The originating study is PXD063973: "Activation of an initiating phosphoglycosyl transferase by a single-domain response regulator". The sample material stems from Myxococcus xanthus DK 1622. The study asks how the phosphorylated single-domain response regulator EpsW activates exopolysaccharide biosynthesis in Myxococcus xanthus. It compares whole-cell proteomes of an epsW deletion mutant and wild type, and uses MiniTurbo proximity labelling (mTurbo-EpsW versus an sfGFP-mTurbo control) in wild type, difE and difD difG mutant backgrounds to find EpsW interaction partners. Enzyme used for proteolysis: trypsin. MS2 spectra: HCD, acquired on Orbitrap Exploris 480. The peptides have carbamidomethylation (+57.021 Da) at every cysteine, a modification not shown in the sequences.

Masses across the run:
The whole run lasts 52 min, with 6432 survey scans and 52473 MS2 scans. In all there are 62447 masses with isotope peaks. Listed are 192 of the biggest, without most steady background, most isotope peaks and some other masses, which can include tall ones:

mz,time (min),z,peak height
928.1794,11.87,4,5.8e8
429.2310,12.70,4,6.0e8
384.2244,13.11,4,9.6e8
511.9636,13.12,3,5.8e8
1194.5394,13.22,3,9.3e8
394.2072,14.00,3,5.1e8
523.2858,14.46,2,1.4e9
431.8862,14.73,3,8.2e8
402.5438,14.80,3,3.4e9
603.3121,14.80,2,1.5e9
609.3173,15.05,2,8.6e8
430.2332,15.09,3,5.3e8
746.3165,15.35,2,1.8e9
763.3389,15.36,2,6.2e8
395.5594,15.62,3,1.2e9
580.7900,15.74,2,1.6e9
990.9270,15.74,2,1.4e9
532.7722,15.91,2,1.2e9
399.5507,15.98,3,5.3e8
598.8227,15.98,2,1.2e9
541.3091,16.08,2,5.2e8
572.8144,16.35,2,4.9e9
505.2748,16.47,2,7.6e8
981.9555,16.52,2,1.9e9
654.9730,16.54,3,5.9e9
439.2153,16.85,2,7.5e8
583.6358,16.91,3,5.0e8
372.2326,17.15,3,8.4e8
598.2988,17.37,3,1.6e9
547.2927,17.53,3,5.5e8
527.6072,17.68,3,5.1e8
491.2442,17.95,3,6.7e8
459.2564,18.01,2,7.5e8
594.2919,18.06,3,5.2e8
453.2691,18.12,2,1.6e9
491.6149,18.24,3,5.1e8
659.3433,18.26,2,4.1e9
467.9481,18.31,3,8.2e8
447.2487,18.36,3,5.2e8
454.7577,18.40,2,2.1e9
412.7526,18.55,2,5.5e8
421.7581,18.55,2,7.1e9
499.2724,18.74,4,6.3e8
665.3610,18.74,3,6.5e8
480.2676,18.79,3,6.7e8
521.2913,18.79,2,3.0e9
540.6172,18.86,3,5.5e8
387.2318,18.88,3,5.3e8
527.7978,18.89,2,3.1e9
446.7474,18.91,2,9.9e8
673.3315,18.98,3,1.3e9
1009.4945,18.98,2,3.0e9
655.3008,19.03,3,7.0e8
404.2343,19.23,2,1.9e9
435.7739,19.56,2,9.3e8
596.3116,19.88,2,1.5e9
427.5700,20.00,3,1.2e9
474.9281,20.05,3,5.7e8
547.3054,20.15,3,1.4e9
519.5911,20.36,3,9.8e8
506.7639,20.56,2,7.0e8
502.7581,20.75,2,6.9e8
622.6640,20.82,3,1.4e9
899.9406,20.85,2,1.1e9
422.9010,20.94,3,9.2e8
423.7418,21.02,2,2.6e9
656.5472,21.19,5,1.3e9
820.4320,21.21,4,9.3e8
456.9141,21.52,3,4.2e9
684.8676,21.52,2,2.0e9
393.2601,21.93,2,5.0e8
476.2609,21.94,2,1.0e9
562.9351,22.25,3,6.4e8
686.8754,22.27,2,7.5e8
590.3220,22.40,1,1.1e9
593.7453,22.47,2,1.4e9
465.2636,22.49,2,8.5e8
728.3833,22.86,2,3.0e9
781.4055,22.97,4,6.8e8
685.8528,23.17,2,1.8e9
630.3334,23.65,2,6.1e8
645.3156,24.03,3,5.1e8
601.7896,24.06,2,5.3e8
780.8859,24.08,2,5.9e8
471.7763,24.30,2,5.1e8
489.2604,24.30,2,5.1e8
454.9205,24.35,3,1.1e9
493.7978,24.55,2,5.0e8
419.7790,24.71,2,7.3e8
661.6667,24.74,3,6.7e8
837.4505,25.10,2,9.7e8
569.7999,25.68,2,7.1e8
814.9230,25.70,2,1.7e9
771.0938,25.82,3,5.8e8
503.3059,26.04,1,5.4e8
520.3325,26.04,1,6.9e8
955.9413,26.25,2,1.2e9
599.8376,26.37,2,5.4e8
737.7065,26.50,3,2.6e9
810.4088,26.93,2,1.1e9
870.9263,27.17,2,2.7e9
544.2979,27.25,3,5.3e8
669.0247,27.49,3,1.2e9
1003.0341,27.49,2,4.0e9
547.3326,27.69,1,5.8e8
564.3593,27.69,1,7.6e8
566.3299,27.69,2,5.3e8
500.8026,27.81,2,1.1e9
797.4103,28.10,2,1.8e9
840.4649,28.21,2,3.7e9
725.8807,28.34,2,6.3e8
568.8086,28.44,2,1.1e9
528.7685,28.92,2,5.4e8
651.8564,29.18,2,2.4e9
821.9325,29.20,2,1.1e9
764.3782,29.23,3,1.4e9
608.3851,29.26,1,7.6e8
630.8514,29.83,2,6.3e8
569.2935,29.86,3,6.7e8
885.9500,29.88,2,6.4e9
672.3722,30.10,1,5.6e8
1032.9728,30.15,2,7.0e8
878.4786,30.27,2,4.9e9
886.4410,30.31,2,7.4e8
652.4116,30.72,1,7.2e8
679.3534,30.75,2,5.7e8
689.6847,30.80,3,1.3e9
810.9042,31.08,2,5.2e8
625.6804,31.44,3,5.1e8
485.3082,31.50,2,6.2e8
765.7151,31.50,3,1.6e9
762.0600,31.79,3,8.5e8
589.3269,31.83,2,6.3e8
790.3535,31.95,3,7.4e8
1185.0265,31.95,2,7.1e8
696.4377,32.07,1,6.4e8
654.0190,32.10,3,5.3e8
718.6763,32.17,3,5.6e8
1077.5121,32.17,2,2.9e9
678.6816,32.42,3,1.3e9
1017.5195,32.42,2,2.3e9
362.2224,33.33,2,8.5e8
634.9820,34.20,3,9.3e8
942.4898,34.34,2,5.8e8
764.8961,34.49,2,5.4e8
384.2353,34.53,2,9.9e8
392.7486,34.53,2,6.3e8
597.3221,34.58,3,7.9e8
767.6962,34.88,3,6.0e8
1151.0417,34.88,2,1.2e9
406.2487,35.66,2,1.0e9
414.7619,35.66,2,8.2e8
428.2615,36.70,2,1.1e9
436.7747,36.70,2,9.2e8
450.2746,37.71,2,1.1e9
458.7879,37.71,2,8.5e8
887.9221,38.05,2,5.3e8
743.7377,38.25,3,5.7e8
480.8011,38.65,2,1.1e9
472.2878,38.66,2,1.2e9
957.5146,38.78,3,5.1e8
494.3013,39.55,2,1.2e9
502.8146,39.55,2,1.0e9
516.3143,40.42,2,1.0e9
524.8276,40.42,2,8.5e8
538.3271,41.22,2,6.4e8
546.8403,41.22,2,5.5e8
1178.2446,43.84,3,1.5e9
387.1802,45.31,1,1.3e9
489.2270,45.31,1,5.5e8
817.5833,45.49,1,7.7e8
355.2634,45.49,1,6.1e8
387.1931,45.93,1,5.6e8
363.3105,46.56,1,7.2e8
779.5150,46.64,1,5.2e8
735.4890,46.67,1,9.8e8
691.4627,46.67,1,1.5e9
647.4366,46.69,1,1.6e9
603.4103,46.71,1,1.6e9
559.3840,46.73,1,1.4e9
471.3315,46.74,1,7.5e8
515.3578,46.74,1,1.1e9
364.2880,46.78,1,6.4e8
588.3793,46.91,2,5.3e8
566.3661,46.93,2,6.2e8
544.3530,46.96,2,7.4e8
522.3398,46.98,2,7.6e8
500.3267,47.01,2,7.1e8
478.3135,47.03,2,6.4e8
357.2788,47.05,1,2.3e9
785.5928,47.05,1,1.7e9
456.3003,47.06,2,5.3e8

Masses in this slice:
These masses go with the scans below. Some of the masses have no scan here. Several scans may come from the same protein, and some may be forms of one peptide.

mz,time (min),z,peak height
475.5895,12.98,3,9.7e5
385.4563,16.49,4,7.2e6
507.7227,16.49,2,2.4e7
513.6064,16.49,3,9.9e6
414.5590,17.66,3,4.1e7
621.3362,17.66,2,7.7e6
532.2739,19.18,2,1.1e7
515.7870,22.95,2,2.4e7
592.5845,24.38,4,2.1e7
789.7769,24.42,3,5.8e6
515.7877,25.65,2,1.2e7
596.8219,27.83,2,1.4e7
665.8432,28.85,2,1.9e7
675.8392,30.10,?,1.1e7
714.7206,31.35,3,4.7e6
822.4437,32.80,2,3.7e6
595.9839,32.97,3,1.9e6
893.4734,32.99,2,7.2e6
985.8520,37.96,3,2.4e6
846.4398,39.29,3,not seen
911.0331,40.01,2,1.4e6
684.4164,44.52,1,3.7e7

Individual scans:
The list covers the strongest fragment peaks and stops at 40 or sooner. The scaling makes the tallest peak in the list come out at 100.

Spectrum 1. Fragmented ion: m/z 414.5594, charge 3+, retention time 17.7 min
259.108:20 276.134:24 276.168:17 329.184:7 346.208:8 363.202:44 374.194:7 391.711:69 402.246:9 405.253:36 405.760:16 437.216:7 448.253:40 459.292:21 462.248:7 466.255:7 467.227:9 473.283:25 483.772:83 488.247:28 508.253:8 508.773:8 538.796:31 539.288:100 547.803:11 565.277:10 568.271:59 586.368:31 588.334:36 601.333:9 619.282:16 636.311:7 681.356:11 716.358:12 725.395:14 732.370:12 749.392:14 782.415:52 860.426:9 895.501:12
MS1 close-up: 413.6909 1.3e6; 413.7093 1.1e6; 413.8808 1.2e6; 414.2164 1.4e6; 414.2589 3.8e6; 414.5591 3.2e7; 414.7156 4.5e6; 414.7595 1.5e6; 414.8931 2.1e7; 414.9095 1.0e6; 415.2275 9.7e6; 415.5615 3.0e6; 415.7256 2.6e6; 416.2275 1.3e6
Peak assignments: 346.208 (y3 +QAK) | 459.292 (y4 +L) | 588.334 (y5 +E) | 725.395 (y6 +H) | 363.202 (y6 2+) | 782.415 (y7 +G) | 391.711 (y7 2+) | 895.501 (y8 +L) | 448.253 (y8 2+) | 483.772 (y9 2+ +A) | 547.803 (y10 2+ +Q) | 276.134 (b2 +FQ) | 329.184 (y3-NH3) | 538.796 (y10-H2O 2+) | 539.288 (y10-NH3 2+) | 259.108 (b2-NH3) | 437.216 (internal LGHE) | 508.253 (internal HELQ)
Match: FQALGHELQAK
ID confidence: confident, 99%

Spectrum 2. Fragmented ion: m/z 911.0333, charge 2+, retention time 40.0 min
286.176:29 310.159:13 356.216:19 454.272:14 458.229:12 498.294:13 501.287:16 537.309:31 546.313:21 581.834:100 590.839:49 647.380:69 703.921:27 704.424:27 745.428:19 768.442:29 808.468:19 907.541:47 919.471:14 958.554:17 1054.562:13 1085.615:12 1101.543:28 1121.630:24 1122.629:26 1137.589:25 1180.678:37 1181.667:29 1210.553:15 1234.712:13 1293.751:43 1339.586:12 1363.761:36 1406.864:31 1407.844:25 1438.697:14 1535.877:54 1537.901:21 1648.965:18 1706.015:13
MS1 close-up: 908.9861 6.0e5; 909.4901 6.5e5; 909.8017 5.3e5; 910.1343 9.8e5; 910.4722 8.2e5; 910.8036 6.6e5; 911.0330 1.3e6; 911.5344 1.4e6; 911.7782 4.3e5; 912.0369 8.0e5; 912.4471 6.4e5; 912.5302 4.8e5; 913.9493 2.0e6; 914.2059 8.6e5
Peak assignments: 286.176 (y3 +LGP) | 808.468 (b8) | 907.541 (b9 +V) | 454.272 (b9 2+) | 1180.678 (b12 +TTA) | 590.839 (b12 2+) | 1293.751 (b13 +L) | 647.380 (b13 2+) | 703.921 (b14 2+ +L) | 1535.877 (b15 +E) | 768.442 (b15 2+) | 1648.965 (b16 +L) | 537.309 (b5-H2O) | 546.313 (b11-H2O 2+) | 581.834 (b12-H2O 2+) | 356.216 (internal LLE) | 498.294 (internal PVVTT) | 704.424 (b14 2+ isotope)
Match: LRLDGGPVVTTALLELGP
ID confidence: fairly confident, 90%

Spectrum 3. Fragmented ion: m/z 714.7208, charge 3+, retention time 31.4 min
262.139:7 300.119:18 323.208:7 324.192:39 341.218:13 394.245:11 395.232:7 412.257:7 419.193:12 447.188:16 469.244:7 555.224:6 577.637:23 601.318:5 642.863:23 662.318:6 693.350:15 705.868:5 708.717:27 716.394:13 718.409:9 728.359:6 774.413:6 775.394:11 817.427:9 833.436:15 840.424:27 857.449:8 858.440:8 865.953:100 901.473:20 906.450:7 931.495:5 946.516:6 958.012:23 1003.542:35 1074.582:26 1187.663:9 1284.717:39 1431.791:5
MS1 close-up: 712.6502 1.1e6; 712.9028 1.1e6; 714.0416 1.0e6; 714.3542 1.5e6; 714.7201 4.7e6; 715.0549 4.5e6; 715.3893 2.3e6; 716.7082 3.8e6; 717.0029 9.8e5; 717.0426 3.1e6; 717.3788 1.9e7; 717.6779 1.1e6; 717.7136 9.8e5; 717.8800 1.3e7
Peak assignments: 262.139 (y2 +DK) | 718.409 (y6) | 833.436 (y7 +D) | 946.516 (y8 +L) | 1003.542 (y9 +G) | 1074.582 (y10 +A) | 1187.663 (y11 +L) | 1284.717 (y12 +P) | 642.863 (y12 2+) | 1431.791 (y13 +F) | 716.394 (y13 2+) | 817.427 (y15 2+ +SD) | 865.953 (y16 2+ +P) | 901.473 (y17 2+ +A) | 601.318 (y17 3+) | 958.012 (y18 2+ +L) | 341.218 (b3 +QVL) | 412.257 (b4 +A) | 858.440 (b8) | 323.208 (b3-H2O) | 324.192 (b3-NH3) | 394.245 (b4-H2O) | 395.232 (b4-NH3) | 693.350 (b7-H2O) | 840.424 (b8-H2O) | 708.717 (precursor-H2O 3+) | 300.119 (internal PSD) | 447.188 (internal PSDF)
Match: QVLAPSDFPLAGLDQSKLDK
ID confidence: confident, 99%

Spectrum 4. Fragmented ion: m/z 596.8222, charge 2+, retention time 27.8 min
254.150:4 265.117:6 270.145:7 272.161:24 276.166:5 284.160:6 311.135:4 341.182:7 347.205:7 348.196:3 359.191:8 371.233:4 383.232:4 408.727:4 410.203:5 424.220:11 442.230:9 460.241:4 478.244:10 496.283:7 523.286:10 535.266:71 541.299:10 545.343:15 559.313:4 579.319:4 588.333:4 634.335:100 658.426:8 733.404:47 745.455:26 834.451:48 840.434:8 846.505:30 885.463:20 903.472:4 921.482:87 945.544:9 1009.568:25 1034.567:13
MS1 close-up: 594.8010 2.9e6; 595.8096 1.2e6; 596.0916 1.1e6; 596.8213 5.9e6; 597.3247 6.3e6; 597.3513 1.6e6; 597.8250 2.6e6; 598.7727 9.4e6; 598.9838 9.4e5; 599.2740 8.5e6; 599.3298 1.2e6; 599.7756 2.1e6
Peak assignments: 276.166 (y2 +TR) | 347.205 (y3 +A) | 478.244 (y4 +M) | 535.266 (y5 +G) | 634.335 (y6 +V) | 733.404 (y7 +V) | 834.451 (y8 +T) | 921.482 (y9 +S) | 1034.567 (y10 +L) | 272.161 (b3 +SAL) | 359.191 (b4 +S) | 460.241 (b5 +T) | 559.313 (b6 +V) | 408.727 (y8-H2O 2+) | 903.472 (y9-H2O) | 254.150 (b3-H2O) | 341.182 (b4-H2O) | 442.230 (b5-H2O) | 541.299 (b6-H2O)
Match: SALSTVVGMATR
ID confidence: confident, 99%
Further peaks fit a co-eluting peptide: ALYTSLSIVAR (2+, m/z 597.35): 545.343 (y5) | 658.426 (y6) | 745.455 (y7) | 846.505 (y8) | 1009.568 (y9)

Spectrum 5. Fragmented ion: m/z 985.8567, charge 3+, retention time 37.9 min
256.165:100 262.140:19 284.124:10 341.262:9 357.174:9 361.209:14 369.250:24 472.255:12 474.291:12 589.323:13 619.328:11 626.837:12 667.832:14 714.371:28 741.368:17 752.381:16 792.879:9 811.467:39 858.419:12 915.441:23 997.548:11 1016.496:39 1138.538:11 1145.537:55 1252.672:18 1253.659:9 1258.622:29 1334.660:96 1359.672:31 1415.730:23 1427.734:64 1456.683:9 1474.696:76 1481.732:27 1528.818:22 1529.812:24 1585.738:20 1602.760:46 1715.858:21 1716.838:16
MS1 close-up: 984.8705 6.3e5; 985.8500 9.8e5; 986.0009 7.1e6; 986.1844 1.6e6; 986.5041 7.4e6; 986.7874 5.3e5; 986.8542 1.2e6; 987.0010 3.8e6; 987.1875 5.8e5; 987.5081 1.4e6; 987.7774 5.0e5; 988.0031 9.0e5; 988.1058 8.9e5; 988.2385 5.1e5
Peak assignments: 811.467 (y8) | 997.548 (y9 +W) | 1427.734 (y13) | 714.371 (y13 2+) | 1252.672 (b13) | 626.837 (b13 2+) | 1415.730 (b14 +Y) | 1528.818 (b15 +I) | 284.124 (internal PGE) | 1529.812 (b15 isotope)
Match: IHAPLGGTITGYAYIPGEFWPVNPASVK
ID confidence: tentative, 60%
Further peaks fit a co-eluting peptide: GVVLQDTLETYYDLVDK (2+, m/z 986.00): 256.165 (b3) | 262.140 (y2) | 361.209 (y3) | 369.250 (b4) | 474.291 (y4) | 589.323 (y5) | 752.381 (y6) | 915.441 (y7) | 1016.496 (y8) | 1145.537 (y9) | 1258.622 (y10) | 1359.672 (y11) | 1474.696 (y12) | 1602.760 (y13)

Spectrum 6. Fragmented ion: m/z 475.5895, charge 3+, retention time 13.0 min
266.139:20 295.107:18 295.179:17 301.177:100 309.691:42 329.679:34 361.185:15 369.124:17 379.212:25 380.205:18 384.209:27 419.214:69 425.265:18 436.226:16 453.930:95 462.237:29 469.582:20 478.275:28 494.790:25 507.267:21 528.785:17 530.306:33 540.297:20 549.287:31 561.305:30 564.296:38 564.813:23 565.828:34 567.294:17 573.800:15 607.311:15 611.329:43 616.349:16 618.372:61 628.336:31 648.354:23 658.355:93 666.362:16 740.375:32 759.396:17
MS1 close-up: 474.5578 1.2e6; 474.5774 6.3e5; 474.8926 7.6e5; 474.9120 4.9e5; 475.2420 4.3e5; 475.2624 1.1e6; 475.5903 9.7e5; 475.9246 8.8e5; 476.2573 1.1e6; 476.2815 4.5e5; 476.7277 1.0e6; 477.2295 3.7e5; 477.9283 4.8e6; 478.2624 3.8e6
Peak assignments: 361.185 (y3 +DAR) | 462.237 (y4 +T) | 561.305 (y5 +V) | 658.355 (y6 +P) | 329.679 (y6 2+) | 759.396 (y7 +T) | 380.205 (y7 2+) | 567.294 (b5) | 666.362 (b6 +V) | 384.209 (b7 2+ +T) | 549.287 (b5-H2O) | 648.354 (b6-H2O) | 469.582 (precursor-H2O 3+)
Match: HVQTTVTPVTDAR
ID confidence: confident, 99%

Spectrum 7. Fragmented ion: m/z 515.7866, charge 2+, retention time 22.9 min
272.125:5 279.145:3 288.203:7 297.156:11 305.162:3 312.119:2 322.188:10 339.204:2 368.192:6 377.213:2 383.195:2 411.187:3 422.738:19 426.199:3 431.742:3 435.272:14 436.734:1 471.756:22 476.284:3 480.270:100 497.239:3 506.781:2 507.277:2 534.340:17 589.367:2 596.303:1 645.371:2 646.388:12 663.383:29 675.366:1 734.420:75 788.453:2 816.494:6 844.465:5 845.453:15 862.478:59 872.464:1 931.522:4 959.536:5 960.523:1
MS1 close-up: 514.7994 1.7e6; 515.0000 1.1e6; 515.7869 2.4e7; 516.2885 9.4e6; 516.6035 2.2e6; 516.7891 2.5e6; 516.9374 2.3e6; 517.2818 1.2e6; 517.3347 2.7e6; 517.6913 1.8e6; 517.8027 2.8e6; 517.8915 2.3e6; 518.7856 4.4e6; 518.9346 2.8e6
Peak assignments: 322.188 (y2 +FR) | 435.272 (y3 +L) | 534.340 (y4 +V) | 663.383 (y5 +E) | 734.420 (y6 +A) | 862.478 (y7 +Q) | 431.742 (y7 2+) | 959.536 (y8 +P) | 480.270 (y8 2+) | 297.156 (b3 +APQ) | 368.192 (b4 +A) | 497.239 (b5 +E) | 596.303 (b6 +V) | 305.162 (y2-NH3) | 645.371 (y5-H2O) | 844.465 (y7-H2O) | 845.453 (y7-NH3) | 422.738 (y7-H2O 2+) | 471.756 (y8-NH3 2+) | 279.145 (b3-H2O) | 506.781 (precursor-H2O 2+) | 507.277 (precursor-NH3 2+) | 426.199 (internal PQAE)
Match: APQAEVLFR
ID confidence: confident, 99%

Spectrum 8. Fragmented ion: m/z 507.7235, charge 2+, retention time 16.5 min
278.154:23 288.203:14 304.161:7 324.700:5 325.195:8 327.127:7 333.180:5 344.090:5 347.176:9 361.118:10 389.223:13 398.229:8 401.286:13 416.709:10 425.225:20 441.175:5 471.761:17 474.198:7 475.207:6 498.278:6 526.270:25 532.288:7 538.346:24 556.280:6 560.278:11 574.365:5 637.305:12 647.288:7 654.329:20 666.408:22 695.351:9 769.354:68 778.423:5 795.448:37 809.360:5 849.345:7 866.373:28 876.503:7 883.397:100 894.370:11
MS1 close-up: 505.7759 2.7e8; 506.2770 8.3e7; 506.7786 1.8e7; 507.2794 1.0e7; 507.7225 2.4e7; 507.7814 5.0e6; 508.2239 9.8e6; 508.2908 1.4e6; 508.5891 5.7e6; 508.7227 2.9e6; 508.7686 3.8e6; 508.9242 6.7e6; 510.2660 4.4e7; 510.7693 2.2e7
Peak assignments: 278.154 (y2 +MK) | 425.225 (y3 +F) | 526.270 (y4 +T) | 654.329 (y5 +Q) | 769.354 (y6 +D) | 883.397 (y7 +N) | 361.118 (b3 +MND) | 637.305 (y5-NH3) | 866.373 (y7-NH3) | 344.090 (b3-NH3)
Match: MNDQTFMK
ID confidence: confident, 99%

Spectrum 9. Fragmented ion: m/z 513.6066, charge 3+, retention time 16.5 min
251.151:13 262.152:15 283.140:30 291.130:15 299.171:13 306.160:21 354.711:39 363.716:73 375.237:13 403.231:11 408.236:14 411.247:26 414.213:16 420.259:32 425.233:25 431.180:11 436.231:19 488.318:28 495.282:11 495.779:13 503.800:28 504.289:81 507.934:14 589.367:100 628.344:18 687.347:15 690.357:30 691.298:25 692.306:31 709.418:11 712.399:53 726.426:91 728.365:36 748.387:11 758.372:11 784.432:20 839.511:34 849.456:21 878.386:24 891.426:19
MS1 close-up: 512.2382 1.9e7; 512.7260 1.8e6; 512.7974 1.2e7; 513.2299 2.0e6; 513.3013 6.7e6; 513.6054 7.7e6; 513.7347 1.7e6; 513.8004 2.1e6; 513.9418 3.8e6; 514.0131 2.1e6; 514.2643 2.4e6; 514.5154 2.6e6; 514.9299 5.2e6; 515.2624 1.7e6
Peak assignments: 403.231 (y4) | 690.357 (y6 +WT) | 414.213 (y7 2+ +H) | 712.399 (b6) | 849.456 (b7 +H) | 425.233 (b7 2+) | 507.934 (precursor-NH3 3+)
Match: LREELAHWTAQGK
ID confidence: fairly confident, 90%

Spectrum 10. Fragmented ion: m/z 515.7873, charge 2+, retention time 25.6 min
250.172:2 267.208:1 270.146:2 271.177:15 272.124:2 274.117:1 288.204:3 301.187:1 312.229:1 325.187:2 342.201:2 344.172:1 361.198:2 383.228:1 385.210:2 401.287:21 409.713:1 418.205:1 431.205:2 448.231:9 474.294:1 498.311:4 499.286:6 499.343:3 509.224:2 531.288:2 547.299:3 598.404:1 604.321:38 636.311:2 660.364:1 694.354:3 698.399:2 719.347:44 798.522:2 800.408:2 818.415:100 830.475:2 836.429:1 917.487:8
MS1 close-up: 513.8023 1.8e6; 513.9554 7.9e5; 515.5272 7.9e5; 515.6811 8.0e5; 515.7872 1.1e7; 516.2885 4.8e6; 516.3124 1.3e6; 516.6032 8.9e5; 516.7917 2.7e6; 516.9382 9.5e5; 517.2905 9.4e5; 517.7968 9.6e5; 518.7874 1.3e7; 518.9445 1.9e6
Peak assignments: 361.198 (y2 +WR) | 448.231 (y3 +S) | 547.299 (y4 +V) | 604.321 (y5 +G) | 719.347 (y6 +D) | 818.415 (y7 +V) | 409.713 (y7 2+) | 917.487 (y8 +V) | 312.229 (b3 +LVV) | 344.172 (y2-NH3) | 431.205 (y3-NH3) | 800.408 (y7-H2O) | 272.124 (internal VDG) | 274.117 (internal SW)
Match: LVVDGVSWR
ID confidence: confident, 99%

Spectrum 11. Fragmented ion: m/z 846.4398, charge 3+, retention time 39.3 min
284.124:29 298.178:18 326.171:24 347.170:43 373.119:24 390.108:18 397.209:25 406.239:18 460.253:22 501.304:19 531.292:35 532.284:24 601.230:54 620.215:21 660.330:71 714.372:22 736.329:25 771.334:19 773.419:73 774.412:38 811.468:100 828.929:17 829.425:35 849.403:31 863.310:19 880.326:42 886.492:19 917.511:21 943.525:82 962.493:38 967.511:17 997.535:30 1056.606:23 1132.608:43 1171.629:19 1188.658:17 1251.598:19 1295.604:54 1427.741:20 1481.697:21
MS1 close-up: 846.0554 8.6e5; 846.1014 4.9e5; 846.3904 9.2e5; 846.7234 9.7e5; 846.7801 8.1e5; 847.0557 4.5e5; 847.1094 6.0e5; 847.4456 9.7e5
Peak assignments: 501.304 (y5) | 811.468 (y8 +PVN) | 406.239 (y8 2+) | 1427.741 (y13) | 714.372 (y13 2+)
Match: LGGTITGYAYIPGEFWPVNPASVK
ID confidence: tentative, 60%

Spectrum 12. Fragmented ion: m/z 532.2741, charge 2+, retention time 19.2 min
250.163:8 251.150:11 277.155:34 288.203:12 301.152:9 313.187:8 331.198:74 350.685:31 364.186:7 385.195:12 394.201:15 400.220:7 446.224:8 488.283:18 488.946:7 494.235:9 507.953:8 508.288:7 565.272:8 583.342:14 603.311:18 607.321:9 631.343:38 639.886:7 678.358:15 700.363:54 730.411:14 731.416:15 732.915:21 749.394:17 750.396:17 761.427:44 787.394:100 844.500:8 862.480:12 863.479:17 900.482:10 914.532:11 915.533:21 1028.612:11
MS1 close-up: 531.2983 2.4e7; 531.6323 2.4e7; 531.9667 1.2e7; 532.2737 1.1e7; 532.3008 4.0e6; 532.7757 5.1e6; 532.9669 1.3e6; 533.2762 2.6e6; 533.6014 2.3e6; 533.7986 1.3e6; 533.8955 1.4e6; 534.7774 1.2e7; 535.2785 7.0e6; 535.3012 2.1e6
Peak assignments: 288.203 (y2 +LR) | 488.283 (y4 +AE) | 603.311 (y5 +D) | 700.363 (y6 +P) | 350.685 (y6 2+) | 787.394 (y7 +S) | 394.201 (y7 2+) | 900.482 (y8 +L) | 277.155 (b2 +YL) | 364.186 (b3 +S) | 400.220 (y3-NH3) | 385.195 (y7-H2O 2+)
Match: YLSPDAELR
ID confidence: confident, 99%
Further peaks fit a co-eluting peptide: AGGELHIALVGKDPSK (3+, m/z 531.30): 331.198 (y3) | 446.224 (y4) | 565.272 (b6) | 631.343 (y6) | 678.358 (b7) | 730.411 (y7) | 749.394 (b8) | 862.480 (b9) | 914.532 (y9)

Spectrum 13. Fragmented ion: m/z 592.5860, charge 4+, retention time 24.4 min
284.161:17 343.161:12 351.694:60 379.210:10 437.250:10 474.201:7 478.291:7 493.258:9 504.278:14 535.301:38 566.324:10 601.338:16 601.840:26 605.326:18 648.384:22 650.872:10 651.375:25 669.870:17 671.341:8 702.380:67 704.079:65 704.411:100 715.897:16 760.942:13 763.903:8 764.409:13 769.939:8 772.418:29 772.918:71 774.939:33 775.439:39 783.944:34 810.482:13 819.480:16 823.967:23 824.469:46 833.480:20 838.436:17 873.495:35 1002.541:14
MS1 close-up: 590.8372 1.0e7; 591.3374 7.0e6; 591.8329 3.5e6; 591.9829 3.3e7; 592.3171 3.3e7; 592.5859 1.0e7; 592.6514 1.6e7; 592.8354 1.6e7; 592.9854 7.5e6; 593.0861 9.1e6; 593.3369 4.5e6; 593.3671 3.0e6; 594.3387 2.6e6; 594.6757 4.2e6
Peak assignments: 504.278 (y4) | 605.326 (y5 +T) | 702.380 (y6 +P) | 351.694 (y6 2+) | 775.439 (y14 2+) | 823.967 (y15 2+ +P) | 704.079 (y19 3+) | 601.840 (b10 2+) | 783.944 (b14 2+) | 833.480 (b15 2+ +V) | 493.258 (b4-H2O) | 669.870 (b12-H2O 2+) | 774.939 (b14-H2O 2+) | 824.469 (b15-H2O 2+) | 873.495 (b16-NH3 2+) | 704.411 (y19 3+ isotope)
Match: EQPRPLPVERPGPLVPTSLER
ID confidence: fairly confident, 90%
Further peaks fit a co-eluting peptide: VMNEVAKEPQLGVFGR (3+, m/z 591.98): 379.210 (y3) | 474.201 (b4) | 535.301 (y5) | 648.384 (y6) | 1002.541 (y9)

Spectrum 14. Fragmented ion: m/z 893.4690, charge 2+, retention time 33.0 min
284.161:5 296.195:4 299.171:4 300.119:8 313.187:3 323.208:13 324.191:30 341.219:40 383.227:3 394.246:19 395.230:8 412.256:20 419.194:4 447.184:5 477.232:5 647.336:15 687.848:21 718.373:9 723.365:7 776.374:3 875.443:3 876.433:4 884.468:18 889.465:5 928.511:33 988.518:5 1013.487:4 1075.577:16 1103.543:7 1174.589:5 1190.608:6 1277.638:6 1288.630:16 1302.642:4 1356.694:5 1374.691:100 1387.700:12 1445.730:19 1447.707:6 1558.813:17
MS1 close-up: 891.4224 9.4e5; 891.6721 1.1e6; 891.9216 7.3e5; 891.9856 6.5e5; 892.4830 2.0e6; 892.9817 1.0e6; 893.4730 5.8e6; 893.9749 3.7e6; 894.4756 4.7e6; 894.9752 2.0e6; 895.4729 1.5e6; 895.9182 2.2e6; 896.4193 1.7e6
Against scan 3, this peptide measures about 356.22 Da lighter. The peaks in common include that scan's b3 and b4. Moved by the same mass, divided by the ion's charge: scan 3's y9 to 647.336 (y6 here), y10 to 718.373 (y7 here), y12 to 928.511 (y9 here), y13 to 1075.577 (y10 here), y16 2+ to 687.848 (y13 2+ here).
Peak assignments: 477.232 (y4) | 647.336 (y6 +GL) | 718.373 (y7 +A) | 928.511 (y9 +PL) | 1075.577 (y10 +F) | 1190.608 (y11 +D) | 1277.638 (y12 +S) | 1374.691 (y13 +P) | 687.848 (y13 2+) | 1445.730 (y14 +A) | 723.365 (y14 2+) | 1558.813 (y15 +L) | 341.219 (b3 +QVL) | 412.256 (b4 +A) | 323.208 (b3-H2O) | 324.191 (b3-NH3) | 394.246 (b4-H2O) | 395.230 (b4-NH3) | 884.468 (precursor-H2O 2+) | 300.119 (internal PSD) | 447.184 (internal PSDF)
Match: QVLAPSDFPLAGLDQSK
ID confidence: confident, 99%

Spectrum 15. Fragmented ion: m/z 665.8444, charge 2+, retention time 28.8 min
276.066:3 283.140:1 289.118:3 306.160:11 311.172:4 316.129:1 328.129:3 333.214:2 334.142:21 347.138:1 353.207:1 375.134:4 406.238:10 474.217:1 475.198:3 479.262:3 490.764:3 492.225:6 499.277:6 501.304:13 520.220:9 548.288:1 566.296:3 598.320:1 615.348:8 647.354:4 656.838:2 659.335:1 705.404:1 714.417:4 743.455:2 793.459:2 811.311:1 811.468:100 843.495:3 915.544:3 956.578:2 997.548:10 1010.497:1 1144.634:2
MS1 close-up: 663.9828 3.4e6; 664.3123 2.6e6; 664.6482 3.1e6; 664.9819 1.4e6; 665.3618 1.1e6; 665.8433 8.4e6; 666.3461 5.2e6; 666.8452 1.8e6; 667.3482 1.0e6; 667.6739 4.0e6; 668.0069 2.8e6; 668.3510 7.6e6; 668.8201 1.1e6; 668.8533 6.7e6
Peak assignments: 333.214 (y3 +SVK) | 501.304 (y5 +PA) | 615.348 (y6 +N) | 714.417 (y7 +V) | 811.468 (y8 +P) | 406.238 (y8 2+) | 997.548 (y9 +W) | 499.277 (y9 2+) | 334.142 (b3 +GEF) | 520.220 (b4 +W) | 598.320 (y6-NH3) | 793.459 (y8-H2O) | 490.764 (y9-NH3 2+) | 316.129 (b3-H2O) | 492.225 (a4) | 656.838 (precursor-H2O 2+) | 283.140 (internal NPA) | 311.172 (internal PVN) | 479.262 (internal PVNPA) | 566.296 (internal PVNPAS)
Match: GEFWPVNPASVK
ID confidence: confident, 99%

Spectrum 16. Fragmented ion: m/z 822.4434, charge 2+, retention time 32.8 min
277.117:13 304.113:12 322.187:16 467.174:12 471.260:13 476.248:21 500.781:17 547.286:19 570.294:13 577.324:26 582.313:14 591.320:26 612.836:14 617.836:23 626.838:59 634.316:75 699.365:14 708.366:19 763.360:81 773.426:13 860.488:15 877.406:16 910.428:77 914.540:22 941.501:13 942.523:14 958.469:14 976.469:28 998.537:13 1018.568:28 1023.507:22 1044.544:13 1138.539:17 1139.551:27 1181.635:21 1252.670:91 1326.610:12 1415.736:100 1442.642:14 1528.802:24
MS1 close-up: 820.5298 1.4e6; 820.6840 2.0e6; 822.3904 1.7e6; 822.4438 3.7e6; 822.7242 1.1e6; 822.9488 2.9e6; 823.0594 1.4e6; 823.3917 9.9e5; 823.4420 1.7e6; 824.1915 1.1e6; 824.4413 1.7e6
Peak assignments: 322.187 (b3 +IHA) | 860.488 (b9) | 1018.568 (b11 +TG) | 1181.635 (b12 +Y) | 591.320 (b12 2+) | 1252.670 (b13 +A) | 626.838 (b13 2+) | 1415.736 (b14 +Y) | 708.366 (b14 2+) | 1528.802 (b15 +I) | 500.781 (b11-H2O 2+) | 582.313 (b12-H2O 2+) | 617.836 (b13-H2O 2+) | 699.365 (b14-H2O 2+)
Match: IHAPLGGTITGYAYIP
ID confidence: confident, 99%

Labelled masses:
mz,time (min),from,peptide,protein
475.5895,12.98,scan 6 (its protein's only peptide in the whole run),HVQTTVTPVTDAR,histidine kinase (Q1D407) (rests on one peptide)
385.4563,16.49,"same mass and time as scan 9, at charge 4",LREELAHWTAQGK,Non-ribosomal peptide synthase (Q1D3K7)
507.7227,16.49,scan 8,MNDQTFMK,psd
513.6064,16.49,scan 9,LREELAHWTAQGK,Non-ribosomal peptide synthase (Q1D3K7)
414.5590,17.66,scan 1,FQALGHELQAK,Non-ribosomal peptide synthase (Q1D3K7)
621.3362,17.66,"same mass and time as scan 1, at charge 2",FQALGHELQAK,Non-ribosomal peptide synthase (Q1D3K7)
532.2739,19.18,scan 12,YLSPDAELR,Non-ribosomal peptide synthase (Q1D3K7)
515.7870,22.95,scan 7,APQAEVLFR,Non-ribosomal peptide synthase (Q1D3K7)
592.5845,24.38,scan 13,EQPRPLPVERPGPLVPTSLER,Non-ribosomal peptide synthase (Q1D3K7)
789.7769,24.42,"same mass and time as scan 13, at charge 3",EQPRPLPVERPGPLVPTSLER,Non-ribosomal peptide synthase (Q1D3K7)
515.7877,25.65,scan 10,LVVDGVSWR,Non-ribosomal peptide synthase (Q1D3K7)
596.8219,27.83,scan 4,SALSTVVGMATR,psd
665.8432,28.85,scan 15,GEFWPVNPASVK,psd
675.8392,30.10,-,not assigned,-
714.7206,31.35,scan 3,QVLAPSDFPLAGLDQSKLDK,Non-ribosomal peptide synthase (Q1D3K7)
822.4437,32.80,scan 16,IHAPLGGTITGYAYIP,psd
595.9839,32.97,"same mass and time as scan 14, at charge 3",QVLAPSDFPLAGLDQSK,Non-ribosomal peptide synthase (Q1D3K7)
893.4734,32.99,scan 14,QVLAPSDFPLAGLDQSK,Non-ribosomal peptide synthase (Q1D3K7)
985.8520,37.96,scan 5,IHAPLGGTITGYAYIPGEFWPVNPASVK (uncertain),"psd, if the peptide is right"
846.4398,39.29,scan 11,LGGTITGYAYIPGEFWPVNPASVK (uncertain),"psd, if the peptide is right"
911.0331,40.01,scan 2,LRLDGGPVVTTALLELGP,Non-ribosomal peptide synthase (Q1D3K7)
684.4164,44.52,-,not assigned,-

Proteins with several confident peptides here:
- Scans 1, 2, 3, 7, 9, 10, 12, 13 and 14: 9 peptides of Non-ribosomal peptide synthase (MXAN_4598, Q1D3K7). These scans cover residues 1148-1176, 1189-1197, 1241-1274, 1387-1395, 1401-1409 and 1489-1508 of its 1515 residues.
- Scans 4, 8, 15 and 16: 4 peptides of Phosphatidylserine decarboxylase proenzyme (psd, Q1D614). These scans cover residues 1-8, 16-27 and 145-172 of its 280 residues. Scans 5 and 11 may belong here too.